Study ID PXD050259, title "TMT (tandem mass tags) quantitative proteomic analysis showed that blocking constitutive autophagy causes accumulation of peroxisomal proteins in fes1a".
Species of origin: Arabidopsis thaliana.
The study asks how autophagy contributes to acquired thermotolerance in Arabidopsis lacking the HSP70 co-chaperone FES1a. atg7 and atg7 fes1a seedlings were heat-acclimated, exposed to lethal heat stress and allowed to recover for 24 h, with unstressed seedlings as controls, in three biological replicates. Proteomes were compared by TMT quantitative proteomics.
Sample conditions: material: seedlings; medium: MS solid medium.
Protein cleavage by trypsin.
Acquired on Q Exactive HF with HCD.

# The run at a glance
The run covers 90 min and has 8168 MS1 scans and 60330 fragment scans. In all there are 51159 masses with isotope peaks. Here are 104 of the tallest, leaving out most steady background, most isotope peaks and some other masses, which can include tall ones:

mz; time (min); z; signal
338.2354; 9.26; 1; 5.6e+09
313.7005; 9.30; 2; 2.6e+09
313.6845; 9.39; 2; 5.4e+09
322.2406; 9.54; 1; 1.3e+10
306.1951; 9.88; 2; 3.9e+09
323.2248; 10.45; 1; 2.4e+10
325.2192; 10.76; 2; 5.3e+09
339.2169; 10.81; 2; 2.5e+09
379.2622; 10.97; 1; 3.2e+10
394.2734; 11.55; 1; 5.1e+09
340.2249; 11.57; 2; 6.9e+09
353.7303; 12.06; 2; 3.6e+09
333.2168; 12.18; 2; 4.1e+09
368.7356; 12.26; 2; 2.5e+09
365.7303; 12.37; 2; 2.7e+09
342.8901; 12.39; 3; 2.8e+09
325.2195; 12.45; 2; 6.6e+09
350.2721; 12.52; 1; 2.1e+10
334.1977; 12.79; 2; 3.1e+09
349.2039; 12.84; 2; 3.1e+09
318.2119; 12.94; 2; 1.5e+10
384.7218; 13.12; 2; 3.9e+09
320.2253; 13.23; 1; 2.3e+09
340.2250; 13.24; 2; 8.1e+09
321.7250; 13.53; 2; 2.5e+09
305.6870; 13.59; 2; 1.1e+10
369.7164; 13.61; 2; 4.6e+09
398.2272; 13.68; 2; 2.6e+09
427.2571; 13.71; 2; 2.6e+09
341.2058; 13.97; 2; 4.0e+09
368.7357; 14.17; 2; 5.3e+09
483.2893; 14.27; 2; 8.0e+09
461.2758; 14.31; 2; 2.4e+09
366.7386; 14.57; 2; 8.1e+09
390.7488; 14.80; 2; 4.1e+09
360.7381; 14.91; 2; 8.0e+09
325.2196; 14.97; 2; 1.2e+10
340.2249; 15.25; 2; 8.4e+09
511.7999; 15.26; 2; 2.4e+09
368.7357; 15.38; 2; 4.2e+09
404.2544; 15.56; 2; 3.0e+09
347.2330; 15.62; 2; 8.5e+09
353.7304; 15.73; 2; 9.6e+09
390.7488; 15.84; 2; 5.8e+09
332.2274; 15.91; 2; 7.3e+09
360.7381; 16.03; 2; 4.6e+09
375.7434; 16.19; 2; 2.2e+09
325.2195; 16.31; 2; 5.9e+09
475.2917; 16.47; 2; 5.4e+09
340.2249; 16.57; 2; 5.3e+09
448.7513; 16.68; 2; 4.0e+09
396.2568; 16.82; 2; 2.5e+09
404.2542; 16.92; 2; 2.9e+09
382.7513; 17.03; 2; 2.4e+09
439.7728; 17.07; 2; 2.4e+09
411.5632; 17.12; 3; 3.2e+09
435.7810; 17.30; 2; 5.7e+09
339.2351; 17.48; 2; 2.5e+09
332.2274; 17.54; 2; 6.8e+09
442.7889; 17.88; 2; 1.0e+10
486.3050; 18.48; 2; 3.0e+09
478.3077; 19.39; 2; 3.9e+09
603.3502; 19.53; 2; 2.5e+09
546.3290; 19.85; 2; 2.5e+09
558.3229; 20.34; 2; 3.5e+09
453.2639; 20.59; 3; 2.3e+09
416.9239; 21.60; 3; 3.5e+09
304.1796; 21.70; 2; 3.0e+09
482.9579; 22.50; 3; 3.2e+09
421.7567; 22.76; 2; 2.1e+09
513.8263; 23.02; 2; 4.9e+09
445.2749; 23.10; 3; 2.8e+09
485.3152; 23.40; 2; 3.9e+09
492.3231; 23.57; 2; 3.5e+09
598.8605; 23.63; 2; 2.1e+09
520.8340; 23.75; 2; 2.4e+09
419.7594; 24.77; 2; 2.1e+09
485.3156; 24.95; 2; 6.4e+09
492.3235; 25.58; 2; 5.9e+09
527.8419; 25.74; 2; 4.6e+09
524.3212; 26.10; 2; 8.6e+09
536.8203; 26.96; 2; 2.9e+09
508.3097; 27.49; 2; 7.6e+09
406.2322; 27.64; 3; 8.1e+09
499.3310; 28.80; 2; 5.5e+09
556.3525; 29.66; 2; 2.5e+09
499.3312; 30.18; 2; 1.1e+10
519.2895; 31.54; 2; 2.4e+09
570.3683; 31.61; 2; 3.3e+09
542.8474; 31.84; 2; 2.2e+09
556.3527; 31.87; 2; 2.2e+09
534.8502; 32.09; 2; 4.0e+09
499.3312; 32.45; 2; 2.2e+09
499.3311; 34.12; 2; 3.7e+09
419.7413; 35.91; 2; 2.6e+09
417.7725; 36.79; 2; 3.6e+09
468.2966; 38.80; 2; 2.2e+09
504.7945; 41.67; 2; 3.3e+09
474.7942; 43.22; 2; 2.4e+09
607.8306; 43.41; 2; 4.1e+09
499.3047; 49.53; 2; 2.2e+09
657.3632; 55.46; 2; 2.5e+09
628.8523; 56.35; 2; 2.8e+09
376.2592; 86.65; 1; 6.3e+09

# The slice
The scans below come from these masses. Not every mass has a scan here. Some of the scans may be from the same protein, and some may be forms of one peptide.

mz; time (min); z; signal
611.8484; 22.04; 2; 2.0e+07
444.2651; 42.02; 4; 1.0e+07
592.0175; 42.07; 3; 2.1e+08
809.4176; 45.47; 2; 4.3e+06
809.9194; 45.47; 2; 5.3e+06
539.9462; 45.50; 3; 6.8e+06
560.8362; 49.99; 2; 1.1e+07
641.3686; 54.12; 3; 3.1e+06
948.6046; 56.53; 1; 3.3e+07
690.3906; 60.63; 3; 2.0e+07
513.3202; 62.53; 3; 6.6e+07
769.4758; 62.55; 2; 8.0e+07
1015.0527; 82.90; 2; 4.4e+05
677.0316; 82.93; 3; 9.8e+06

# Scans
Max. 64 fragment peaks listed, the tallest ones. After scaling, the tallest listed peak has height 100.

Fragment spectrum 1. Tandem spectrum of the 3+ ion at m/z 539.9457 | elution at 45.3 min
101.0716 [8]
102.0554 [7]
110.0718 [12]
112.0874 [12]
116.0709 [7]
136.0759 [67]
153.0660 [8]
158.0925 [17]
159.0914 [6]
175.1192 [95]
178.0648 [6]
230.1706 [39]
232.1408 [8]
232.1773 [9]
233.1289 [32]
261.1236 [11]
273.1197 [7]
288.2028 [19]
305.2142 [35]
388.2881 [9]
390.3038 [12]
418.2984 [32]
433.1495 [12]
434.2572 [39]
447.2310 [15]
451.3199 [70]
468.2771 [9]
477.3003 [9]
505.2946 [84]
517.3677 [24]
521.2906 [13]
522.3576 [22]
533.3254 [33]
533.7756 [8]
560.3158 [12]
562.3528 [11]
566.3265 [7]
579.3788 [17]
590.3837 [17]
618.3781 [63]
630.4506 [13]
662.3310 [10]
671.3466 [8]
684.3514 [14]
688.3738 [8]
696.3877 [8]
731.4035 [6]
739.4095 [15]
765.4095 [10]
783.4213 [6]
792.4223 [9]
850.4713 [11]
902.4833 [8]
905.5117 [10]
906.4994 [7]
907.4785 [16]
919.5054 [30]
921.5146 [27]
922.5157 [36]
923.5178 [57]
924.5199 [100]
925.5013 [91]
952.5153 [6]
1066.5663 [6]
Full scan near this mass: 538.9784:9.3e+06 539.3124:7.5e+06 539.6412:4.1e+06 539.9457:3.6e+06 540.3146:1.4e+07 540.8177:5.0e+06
Annotation:
175.1192	y1
136.0759	immonium Y
305.2142	intact tag
533.3254	b2
418.2984	b1
158.0925	y1-NH3
447.2310	y4
390.3038	a1
112.0874	immonium R-NH3
560.3158	y5
765.4095	b4-H2O
696.3877	b3
688.3738	y6
671.3466	y6-NH3
101.0716	immonium Q
273.1197	internal-NAS
783.4213	b4
Assignment: (+304.21)-IDYSM(+15.99)QLNASR (confidence 99%)

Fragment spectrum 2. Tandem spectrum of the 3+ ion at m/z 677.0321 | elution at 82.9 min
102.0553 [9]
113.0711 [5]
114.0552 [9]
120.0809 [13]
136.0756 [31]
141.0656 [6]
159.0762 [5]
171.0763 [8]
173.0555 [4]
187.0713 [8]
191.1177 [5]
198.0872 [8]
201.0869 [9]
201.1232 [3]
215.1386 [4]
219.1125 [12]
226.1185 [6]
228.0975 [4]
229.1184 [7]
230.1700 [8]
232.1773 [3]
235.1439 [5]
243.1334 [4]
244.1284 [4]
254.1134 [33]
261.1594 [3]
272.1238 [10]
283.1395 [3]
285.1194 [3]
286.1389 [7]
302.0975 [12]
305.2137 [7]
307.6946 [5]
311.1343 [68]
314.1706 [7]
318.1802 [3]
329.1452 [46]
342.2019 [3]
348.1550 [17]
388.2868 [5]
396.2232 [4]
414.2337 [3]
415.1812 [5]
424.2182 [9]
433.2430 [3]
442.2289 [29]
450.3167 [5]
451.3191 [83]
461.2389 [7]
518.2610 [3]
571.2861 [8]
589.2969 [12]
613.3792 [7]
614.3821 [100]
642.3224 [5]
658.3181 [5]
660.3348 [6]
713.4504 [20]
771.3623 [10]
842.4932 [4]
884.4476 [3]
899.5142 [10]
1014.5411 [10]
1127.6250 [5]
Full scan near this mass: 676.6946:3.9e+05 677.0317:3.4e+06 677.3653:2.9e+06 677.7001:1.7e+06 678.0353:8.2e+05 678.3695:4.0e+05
Annotation:
614.3821	y2
451.3191	y1
311.1343	b4-H2O
329.1452	b4
254.1134	b3-H2O
136.0756	immonium Y
442.2289	b5
713.4504	y3
348.1550	internal-FAE
120.0809	immonium F
302.0975	internal-DGE
219.1125	internal-FA
589.2969	b6
272.1238	b3
771.3623	b8-H2O
899.5142	y5
1014.5411	y6
424.2182	b5-H2O
114.0552	b1
102.0553	immonium E
201.0869	internal-AE
187.0713	internal-GE
171.0763	b2
571.2861	b6-H2O
314.1706	internal-AEI
461.2389	internal-LFAE
286.1389	internal-LDG
229.1184	internal-LD
305.2137	intact tag
660.3348	b7
141.0656	internal-GT-H2O
642.3224	b7-H2O
191.1177	internal-FA-CO
307.6946	y2^2+
415.1812	internal-LDGE
1127.6250	y7
159.0762	internal-GT
244.1284	a3
173.0555	internal-DG
215.1386	internal-EI-CO
243.1334	internal-EI
842.4932	y4
342.2019	internal-ILD
318.1802	internal-GLF
414.2337	a5
884.4476	b9-H2O
261.1594	internal-LF
201.1232	internal-LD-CO
Assignment: (+42.01)-AGTGLFAEILDGEVYK(+304.21) (confidence 99%)

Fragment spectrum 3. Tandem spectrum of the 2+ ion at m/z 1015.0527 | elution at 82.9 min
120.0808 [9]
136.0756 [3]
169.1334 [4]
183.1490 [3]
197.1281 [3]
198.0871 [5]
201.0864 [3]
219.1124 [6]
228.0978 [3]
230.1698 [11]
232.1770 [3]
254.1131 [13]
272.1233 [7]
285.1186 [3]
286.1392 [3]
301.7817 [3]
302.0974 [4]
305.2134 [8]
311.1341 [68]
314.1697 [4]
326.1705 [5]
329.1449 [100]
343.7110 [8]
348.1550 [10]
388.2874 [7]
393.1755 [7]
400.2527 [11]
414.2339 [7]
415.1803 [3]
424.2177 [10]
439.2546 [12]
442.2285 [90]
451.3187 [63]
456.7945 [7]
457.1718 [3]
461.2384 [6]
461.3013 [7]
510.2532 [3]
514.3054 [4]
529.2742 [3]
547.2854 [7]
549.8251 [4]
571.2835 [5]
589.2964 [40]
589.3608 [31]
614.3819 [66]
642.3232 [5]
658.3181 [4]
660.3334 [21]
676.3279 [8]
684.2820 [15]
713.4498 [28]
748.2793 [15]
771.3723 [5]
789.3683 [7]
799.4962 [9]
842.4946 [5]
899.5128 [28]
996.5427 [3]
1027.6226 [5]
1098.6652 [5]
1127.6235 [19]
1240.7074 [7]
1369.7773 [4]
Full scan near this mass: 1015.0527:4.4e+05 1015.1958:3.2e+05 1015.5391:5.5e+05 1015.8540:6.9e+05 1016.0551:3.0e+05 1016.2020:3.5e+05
Same neutral mass as scan 2, at another charge and at about the same time. Shared peaks include scan 2's b6, b7, y1, y2, y3, y4, y5 and y7.
Annotation:
329.1449	b4
442.2285	b5
311.1341	b4-H2O
614.3819	y2
451.3187	y1
589.2964	b6
899.5128	y5
713.4498	y3
660.3334	b7
1127.6235	y7
254.1131	b3-H2O
348.1550	internal-FAE
424.2177	b5-H2O
120.0808	immonium F
305.2134	intact tag
789.3683	b8
414.2339	a5
1240.7074	y8
272.1233	b3
461.2384	internal-LFAE
219.1124	internal-FA
642.3232	b7-H2O
771.3723	b8-H2O
571.2835	b6-H2O
842.4946	y4
302.0974	internal-DGE
314.1697	internal-AEI
286.1392	internal-LDG
136.0756	immonium Y
201.0864	internal-AE
415.1803	internal-LDGE
Assignment: (+42.01)-AGTGLFAEILDGEVYK(+304.21) (confidence 90%)

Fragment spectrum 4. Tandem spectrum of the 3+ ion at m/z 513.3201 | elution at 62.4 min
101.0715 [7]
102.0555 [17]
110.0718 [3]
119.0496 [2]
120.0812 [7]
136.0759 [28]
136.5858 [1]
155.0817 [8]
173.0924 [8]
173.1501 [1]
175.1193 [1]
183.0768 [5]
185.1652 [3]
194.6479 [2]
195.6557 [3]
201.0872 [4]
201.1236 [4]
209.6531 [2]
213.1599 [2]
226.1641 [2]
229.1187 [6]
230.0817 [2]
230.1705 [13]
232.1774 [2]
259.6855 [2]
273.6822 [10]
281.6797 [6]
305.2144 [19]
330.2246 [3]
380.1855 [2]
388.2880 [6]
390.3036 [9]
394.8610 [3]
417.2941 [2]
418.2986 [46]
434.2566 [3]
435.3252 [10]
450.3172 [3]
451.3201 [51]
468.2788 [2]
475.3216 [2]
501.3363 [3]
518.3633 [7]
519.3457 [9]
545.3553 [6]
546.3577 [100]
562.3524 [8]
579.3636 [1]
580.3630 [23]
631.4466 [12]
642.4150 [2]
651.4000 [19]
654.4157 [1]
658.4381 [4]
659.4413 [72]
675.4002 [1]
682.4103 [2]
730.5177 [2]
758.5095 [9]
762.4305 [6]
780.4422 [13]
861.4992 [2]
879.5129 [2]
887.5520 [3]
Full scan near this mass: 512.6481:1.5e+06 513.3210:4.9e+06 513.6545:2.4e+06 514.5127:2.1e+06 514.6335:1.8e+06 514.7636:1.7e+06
Annotation:
546.3577	b2
659.4413	b3
451.3201	y1
418.2986	b1
580.3630	y2
305.2144	intact tag
651.4000	y3
102.0555	immonium E
780.4422	y4
631.4466	a3
758.5095	b4
390.3036	a1
562.3524	y2-H2O
173.0924	internal-EA-CO
101.0715	immonium Q
518.3633	a2
281.6797	y2-H2O^2+
229.1187	internal-VE
762.4305	y4-H2O
183.0768	internal-EA-H2O
201.0872	internal-EA
201.1236	internal-VE-CO
185.1652	internal-LV-CO
887.5520	b5
226.1641	y1^2+
642.4150	b3-NH3
730.5177	a4
213.1599	internal-LV
879.5129	y5
861.4992	y5-H2O
Assignment: (+304.21)-LQLVEAEK(+304.21) (confidence 99%)

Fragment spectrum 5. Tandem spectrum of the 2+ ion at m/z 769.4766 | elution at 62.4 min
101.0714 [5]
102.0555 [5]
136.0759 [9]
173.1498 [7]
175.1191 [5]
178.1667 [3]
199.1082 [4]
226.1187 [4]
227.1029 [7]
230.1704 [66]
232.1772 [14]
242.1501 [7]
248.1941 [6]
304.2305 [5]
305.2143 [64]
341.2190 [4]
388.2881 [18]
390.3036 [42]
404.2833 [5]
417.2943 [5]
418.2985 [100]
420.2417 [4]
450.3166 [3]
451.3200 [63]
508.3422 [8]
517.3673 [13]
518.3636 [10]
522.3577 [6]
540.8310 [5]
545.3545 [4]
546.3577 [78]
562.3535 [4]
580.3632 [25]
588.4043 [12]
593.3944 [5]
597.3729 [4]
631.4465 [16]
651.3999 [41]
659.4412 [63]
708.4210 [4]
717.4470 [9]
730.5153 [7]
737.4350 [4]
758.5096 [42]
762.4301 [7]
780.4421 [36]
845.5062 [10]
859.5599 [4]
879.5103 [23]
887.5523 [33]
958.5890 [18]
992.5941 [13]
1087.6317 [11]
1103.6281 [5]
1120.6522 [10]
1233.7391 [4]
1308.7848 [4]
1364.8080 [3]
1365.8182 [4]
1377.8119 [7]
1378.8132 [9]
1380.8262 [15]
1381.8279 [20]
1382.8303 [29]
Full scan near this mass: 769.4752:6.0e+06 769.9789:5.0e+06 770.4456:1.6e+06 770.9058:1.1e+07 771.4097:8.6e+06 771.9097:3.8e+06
Same neutral mass as scan 4, at another charge and at about the same time. Recurring here: that scan's b3, b4, b5, y1, y2, y3, y4 and y5.
Annotation:
418.2985	b1
546.3577	b2
305.2143	intact tag
659.4412	b3
451.3200	y1
758.5096	b4
390.3036	a1
651.3999	y3
780.4421	y4
887.5523	b5
580.3632	y2
879.5103	y5
958.5890	b6
631.4465	a3
992.5941	y6
1087.6317	b7
1120.6522	y7
518.3636	a2
730.5153	a4
242.1501	internal-QL
762.4301	y4-H2O
1103.6281	y7-NH3
102.0555	immonium E
101.0714	immonium Q
562.3535	y2-H2O
341.2190	internal-QLV
859.5599	a5
Assignment: (+304.21)-LQLVEAEK(+304.21) (confidence 99%)
Probable second peptide in the scan: (+304.21)-IVAEQLPEETK(+304.21)APQNLDAAK(+304.21)/4 at m/z 770.20, with b2 517.3673, y2 522.3577, b3 588.4043, y3 593.3944, y4 708.4210, b4 717.4470, b5 845.5062

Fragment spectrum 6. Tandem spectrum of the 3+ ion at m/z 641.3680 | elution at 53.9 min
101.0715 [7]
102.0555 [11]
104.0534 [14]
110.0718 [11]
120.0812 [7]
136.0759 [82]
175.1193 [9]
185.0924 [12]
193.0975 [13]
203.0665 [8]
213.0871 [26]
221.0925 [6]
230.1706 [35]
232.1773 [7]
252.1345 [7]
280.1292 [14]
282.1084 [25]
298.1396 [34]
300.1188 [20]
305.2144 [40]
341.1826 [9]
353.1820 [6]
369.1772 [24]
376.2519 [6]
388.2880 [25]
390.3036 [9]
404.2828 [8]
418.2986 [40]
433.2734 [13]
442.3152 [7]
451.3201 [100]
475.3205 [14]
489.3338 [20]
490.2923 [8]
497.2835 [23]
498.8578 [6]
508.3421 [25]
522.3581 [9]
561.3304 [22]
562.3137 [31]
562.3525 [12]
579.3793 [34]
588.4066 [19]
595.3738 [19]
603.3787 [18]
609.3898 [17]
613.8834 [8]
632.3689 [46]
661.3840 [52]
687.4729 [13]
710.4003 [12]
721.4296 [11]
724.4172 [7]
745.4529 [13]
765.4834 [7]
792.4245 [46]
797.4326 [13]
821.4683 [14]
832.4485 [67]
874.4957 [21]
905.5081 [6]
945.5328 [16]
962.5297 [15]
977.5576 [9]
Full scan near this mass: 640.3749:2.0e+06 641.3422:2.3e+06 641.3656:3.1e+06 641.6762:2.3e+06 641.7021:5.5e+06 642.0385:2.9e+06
Annotation:
451.3201	y1
832.4485	b5
305.2144	intact tag
418.2986	b1
579.3793	y2
282.1084	internal-PDS-H2O
300.1188	internal-PDS
489.3338	b2
603.3787	b3
945.5328	b6
562.3525	y2-NH3
390.3036	a1
977.5576	y6
765.4834	y4
101.0715	immonium Q
Assignment: (+304.21)-LANNDLPDSVQK(+304.21) (confidence 99%)
Probable second peptide in the scan: (+304.21)-QEVMIGYSDSGK(+304.21)/3 at m/z 641.34, with y2 508.3421, b2 562.3137, y3 595.3738, b3 661.3840, y4 710.4003, b4 792.4245, y5 797.4326, b5 905.5081, b6 962.5297

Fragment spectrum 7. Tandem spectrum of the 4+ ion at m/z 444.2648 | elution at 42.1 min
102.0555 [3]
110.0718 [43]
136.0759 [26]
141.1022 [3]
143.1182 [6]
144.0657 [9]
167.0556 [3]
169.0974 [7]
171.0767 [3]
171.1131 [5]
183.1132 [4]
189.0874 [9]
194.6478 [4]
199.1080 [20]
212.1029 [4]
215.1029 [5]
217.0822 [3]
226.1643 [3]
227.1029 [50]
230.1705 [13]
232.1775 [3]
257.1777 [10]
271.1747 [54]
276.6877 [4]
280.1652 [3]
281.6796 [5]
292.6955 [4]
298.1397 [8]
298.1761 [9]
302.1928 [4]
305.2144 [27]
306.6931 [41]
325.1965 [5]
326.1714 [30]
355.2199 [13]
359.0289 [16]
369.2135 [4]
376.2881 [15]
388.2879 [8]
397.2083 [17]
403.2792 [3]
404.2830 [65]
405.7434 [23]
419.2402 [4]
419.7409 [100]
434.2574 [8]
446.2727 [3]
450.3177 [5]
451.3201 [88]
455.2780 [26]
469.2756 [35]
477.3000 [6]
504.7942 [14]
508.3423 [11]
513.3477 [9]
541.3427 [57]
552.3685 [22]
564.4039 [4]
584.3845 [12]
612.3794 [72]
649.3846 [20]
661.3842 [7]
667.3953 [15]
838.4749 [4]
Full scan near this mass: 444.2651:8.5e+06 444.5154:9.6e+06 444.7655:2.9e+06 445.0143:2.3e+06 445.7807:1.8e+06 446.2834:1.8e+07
Annotation:
419.7409	b5^2+
451.3201	y1
612.3794	b3
404.2830	b1
541.3427	b2
271.1747	b2^2+
227.1029	internal-PE
110.0718	immonium H
306.6931	b3^2+
469.2756	b6^2+
326.1714	internal-PEV
305.2144	intact tag
552.3685	y2
199.1080	internal-PE-CO
649.3846	y3-H2O
397.2083	internal-APEV
667.3953	y3
376.2881	a1
504.7942	b7^2+
355.2199	b4^2+
584.3845	a3
513.3477	a2
189.0874	internal-DT-CO
298.1397	internal-APE
169.0974	internal-AP
143.1182	internal-VA-CO
171.1131	internal-VA
325.1965	y3-H2O^2+
215.1029	internal-VD
276.6877	y2^2+
838.4749	b5
226.1643	y1^2+
102.0555	immonium E
217.0822	internal-DT
141.1022	internal-AP-CO
Assignment: (+304.21)-VHAPEVAVDTK(+304.21) (confidence 99%)

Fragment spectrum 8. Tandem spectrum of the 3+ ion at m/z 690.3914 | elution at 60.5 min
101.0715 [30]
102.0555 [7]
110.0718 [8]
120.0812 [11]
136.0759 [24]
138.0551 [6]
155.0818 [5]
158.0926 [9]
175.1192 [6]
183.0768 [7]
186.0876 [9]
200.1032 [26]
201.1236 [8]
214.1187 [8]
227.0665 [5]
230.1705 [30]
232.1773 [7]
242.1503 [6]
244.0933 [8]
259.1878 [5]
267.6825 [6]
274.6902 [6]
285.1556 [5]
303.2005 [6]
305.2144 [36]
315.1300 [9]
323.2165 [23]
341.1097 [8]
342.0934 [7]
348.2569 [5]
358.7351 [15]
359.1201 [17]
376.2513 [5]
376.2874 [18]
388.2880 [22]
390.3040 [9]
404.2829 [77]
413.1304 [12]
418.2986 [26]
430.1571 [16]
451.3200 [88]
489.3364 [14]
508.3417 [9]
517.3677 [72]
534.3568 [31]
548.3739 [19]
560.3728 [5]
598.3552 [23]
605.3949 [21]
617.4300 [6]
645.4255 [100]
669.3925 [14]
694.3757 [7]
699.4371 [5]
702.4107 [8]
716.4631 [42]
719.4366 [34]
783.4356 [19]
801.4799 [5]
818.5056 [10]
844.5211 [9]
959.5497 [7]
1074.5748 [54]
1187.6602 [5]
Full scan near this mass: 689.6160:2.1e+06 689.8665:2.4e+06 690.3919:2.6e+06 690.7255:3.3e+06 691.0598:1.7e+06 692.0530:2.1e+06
Annotation:
645.4255	b3
451.3200	y1
404.2829	b1
517.3677	b2
1074.5748	b7
716.4631	b4
305.2144	intact tag
719.4366	y4-CH4SO
534.3568	y2-CH4SO
101.0715	immonium Q
200.1032	internal-QA
598.3552	y2
605.3949	y3-CH4SO
783.4356	y4
376.2874	a1
359.1201	internal-QDD
430.1571	internal-AQDD
669.3925	y3
818.5056	y5-CH4SO
315.1300	internal-AQD
186.0876	internal-NA
844.5211	b5
158.0926	internal-NA-CO
244.0933	internal-QD
214.1187	internal-VN
959.5497	b6
242.1503	internal-LQ
617.4300	a3
699.4371	b4-NH3
1187.6602	b8
285.1556	internal-VNA
Assignment: (+304.21)-VLQAQDDIVNAM(+15.99)K(+304.21) (confidence 99%)

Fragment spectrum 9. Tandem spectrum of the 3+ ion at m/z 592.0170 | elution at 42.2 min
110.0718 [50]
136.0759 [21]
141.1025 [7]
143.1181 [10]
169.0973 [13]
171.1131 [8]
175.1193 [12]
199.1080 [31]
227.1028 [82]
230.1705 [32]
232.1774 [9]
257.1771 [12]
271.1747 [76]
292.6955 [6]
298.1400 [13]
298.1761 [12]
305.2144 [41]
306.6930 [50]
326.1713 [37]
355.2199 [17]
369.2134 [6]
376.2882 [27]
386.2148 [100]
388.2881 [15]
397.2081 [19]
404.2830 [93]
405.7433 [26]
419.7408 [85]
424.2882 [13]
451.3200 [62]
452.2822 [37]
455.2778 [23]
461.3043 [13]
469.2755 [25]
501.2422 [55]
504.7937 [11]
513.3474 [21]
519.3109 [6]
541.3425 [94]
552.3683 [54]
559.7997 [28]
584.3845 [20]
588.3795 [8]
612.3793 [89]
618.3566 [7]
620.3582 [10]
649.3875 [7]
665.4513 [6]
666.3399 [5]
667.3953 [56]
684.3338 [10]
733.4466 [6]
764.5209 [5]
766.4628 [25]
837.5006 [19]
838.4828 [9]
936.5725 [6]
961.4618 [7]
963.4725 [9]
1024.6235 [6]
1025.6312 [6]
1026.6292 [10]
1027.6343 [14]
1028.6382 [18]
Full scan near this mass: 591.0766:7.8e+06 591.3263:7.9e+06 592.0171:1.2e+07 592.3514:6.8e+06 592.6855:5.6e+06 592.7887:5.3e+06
Same neutral mass as scan 7, in a different charge state and at about the same time. The peaks in common include that scan's b4^2+, b5, b5^2+, b6^2+, b7^2+, y1, y2 and y3.
Annotation:
541.3425	b2
404.2830	b1
612.3793	b3
419.7408	b5^2+
227.1028	internal-PE
271.1747	b2^2+
451.3200	y1
667.3953	y3
552.3683	y2
306.6930	b3^2+
110.0718	immonium H
305.2144	intact tag
326.1713	internal-PEV
199.1080	internal-PE-CO
376.2882	a1
766.4628	y4
469.2755	b6^2+
513.3474	a2
584.3845	a3
837.5006	y5
397.2081	internal-APEV
355.2199	b4^2+
298.1400	internal-APE
169.0973	internal-AP
504.7937	b7^2+
143.1181	internal-VA-CO
838.4828	b5
171.1131	internal-VA
649.3875	y3-H2O
141.1025	internal-AP-CO
936.5725	y6
Assignment: (+304.21)-VHAPEVAVDTK(+304.21) (confidence 99%)

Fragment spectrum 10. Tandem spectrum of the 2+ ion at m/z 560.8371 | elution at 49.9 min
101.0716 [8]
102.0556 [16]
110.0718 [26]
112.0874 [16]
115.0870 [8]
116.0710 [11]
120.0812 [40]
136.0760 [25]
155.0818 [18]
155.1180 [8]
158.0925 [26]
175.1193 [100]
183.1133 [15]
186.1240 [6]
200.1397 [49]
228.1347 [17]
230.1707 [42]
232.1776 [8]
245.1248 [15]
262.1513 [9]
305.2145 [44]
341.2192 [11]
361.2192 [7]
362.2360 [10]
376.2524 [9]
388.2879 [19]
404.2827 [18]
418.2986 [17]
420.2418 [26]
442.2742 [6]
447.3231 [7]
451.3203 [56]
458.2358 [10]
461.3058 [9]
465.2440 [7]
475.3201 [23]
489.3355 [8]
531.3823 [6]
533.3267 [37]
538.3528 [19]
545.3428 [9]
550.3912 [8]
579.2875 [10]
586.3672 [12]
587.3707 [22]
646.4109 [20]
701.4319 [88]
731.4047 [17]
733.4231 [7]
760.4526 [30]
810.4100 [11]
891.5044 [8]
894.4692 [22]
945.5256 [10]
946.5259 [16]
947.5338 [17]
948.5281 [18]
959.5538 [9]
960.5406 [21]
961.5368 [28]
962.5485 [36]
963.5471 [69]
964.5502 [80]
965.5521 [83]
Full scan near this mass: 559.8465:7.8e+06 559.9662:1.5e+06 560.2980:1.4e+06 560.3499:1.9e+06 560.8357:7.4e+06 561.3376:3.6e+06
Annotation:
175.1193	y1
701.4319	y6
305.2145	intact tag
533.3267	b2
760.4526	b4
158.0925	y1-NH3
420.2418	b1
646.4109	b3
112.0874	immonium R-NH3
245.1248	y2-NH3
341.2192	internal-LLN
458.2358	y4-NH3
262.1513	y2
361.2192	y3
Assignment: (+304.21)-DLLNVSR (confidence 99%)

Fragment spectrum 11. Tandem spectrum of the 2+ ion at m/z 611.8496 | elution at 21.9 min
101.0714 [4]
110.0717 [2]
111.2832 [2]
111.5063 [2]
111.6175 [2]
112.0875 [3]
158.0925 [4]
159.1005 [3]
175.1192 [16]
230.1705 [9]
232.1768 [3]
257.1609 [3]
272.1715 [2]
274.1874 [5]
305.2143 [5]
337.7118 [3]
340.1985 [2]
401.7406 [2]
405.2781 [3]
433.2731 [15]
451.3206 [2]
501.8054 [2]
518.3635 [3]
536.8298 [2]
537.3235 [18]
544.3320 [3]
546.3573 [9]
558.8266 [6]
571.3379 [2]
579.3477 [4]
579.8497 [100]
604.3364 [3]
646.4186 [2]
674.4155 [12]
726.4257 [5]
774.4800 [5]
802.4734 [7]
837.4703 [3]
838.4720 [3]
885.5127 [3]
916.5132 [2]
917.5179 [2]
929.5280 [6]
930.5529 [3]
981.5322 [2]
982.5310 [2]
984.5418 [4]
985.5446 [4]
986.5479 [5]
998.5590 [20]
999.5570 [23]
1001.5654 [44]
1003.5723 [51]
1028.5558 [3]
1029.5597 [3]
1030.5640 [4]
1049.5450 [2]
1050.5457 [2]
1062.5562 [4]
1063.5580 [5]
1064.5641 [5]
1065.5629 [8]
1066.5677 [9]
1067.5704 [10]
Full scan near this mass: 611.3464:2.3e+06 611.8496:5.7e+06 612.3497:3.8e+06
Annotation:
579.8497	precursor-CH4SO^2+
175.1192	y1
433.2731	b1
674.4155	b3
546.3573	b2
802.4734	b4
274.1874	y2
305.2143	intact tag
774.4800	a4
726.4257	y6-CH4SO
158.0925	y1-NH3
1030.5640	b6-H2O
101.0714	immonium Q
257.1609	y2-NH3
885.5127	b5-CH4SO
405.2781	a1
518.3635	a2
112.0875	immonium R-NH3
646.4186	a3
Assignment: (+304.21)-QIQQM(+15.99)VR (confidence 99%)

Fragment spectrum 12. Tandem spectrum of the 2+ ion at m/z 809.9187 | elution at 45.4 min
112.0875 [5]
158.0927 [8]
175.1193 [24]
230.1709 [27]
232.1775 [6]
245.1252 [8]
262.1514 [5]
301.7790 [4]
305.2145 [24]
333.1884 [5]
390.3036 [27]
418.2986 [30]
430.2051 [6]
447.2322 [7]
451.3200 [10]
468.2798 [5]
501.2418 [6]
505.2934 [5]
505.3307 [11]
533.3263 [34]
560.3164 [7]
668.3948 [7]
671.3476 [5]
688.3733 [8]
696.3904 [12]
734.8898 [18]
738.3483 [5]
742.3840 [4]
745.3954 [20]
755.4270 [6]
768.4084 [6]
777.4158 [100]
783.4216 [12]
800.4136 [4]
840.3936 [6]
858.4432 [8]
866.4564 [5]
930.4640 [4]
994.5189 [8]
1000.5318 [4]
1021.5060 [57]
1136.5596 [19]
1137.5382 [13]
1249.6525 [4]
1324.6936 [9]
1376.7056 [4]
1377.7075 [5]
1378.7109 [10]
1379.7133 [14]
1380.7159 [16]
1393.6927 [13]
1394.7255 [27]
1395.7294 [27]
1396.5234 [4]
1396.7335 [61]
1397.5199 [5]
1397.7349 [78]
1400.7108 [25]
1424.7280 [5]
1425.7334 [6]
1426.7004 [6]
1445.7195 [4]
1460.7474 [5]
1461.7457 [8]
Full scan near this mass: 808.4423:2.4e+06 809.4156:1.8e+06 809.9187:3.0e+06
Annotation:
777.4158	precursor-CH4SO^2+
1021.5060	y9-CH4SO
533.3263	b2
418.2986	b1
390.3036	a1
175.1193	y1
305.2145	intact tag
1380.7159	b10-CH4SO M+1
1379.7133	b10-CH4SO
696.3904	b3
783.4216	b4
505.3307	a2
245.1252	y2-NH3
688.3733	y6
858.4432	y8-CH4SO
994.5189	b6-CH4SO
158.0927	y1-NH3
447.2322	y4
560.3164	y5
668.3948	a3
755.4270	a4
430.2051	y4-NH3
112.0875	immonium R-NH3
333.1884	y3
262.1514	y2
671.3476	y6-NH3
866.4564	b5-CH4SO
930.4640	b5
800.4136	precursor-H2O^2+
Assignment: (+304.21)-IDYSM(+15.99)QLNASR isolated at M+1 (confidence 99%)

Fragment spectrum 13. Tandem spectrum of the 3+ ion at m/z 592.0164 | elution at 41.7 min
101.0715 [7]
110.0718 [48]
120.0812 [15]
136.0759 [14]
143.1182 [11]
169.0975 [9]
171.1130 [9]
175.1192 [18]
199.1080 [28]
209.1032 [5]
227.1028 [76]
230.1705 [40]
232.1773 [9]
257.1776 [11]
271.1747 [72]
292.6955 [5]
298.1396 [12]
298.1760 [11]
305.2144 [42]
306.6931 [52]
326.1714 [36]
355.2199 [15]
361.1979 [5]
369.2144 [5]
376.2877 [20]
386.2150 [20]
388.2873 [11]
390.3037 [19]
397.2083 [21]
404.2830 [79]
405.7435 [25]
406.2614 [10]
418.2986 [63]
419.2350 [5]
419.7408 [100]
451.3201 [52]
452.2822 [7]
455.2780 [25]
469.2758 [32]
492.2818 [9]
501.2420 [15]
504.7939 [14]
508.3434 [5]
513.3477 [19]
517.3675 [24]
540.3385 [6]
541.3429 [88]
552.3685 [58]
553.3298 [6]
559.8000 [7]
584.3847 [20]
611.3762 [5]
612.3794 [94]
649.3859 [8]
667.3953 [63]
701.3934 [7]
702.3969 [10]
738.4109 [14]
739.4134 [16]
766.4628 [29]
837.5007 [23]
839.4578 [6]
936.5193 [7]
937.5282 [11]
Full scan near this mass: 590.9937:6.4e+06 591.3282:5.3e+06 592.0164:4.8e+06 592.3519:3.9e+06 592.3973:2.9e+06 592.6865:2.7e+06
The same precursor as scan 9. Recurring here: that scan's b5^2+, b6^2+, b7^2+, y1, y2, y3, y4 and y5.
Annotation:
419.7408	b5^2+
612.3794	b3
541.3429	b2
404.2830	b1
227.1028	internal-PE
271.1747	b2^2+
667.3953	y3
552.3685	y2
306.6931	b3^2+
451.3201	y1
110.0718	immonium H
305.2144	intact tag
326.1714	internal-PEV
469.2758	b6^2+
766.4628	y4
199.1080	internal-PE-CO
837.5007	y5
397.2083	internal-APEV
584.3847	a3
376.2877	a1
513.3477	a2
355.2199	b4^2+
504.7939	b7^2+
298.1396	internal-APE
143.1182	internal-VA-CO
169.0975	internal-AP
171.1130	internal-VA
649.3859	y3-H2O
209.1032	internal-HA
Assignment: (+304.21)-VHAPEVAVDTK(+304.21) (confidence 99%)

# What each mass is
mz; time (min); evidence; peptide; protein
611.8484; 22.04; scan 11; (+304.21)-QIQQM(+15.99)VR; VHA-E1 (or a close relative)
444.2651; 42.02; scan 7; (+304.21)-VHAPEVAVDTK(+304.21); VHA-E1
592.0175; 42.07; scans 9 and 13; (+304.21)-VHAPEVAVDTK(+304.21); VHA-E1
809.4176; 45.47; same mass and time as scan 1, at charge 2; (+304.21)-IDYSM(+15.99)QLNASR; VHA-E1 (or a close relative)
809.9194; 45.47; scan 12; (+304.21)-IDYSM(+15.99)QLNASR isolated at M+1; VHA-E1 (or a close relative)
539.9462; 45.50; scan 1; (+304.21)-IDYSM(+15.99)QLNASR; VHA-E1 (or a close relative)
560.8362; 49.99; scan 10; (+304.21)-DLLNVSR; VHA-E1
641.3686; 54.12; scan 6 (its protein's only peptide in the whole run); (+304.21)-LANNDLPDSVQK(+304.21); OFUT35 (rests on one peptide)
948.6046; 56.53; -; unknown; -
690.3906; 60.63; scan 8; (+304.21)-VLQAQDDIVNAM(+15.99)K(+304.21); VHA-E1 (or a close relative)
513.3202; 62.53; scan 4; (+304.21)-LQLVEAEK(+304.21); VHA-E1 (or a close relative)
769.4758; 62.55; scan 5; (+304.21)-LQLVEAEK(+304.21); VHA-E1 (or a close relative)
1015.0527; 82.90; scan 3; (+42.01)-AGTGLFAEILDGEVYK(+304.21); ALDH11A3
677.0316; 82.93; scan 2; (+42.01)-AGTGLFAEILDGEVYK(+304.21); ALDH11A3

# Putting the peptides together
- Scans 1, 4, 5, 7, 8, 9, 10, 11, 12 and 13: 6 peptides of V-type proton ATPase subunit E1 (VHA-E1, Q39258). These scans cover residues 9-15, 41-48, 68-78, 81-93, 99-105 and 159-169 of its 230 residues. 4 of the peptides could also come from a close relative.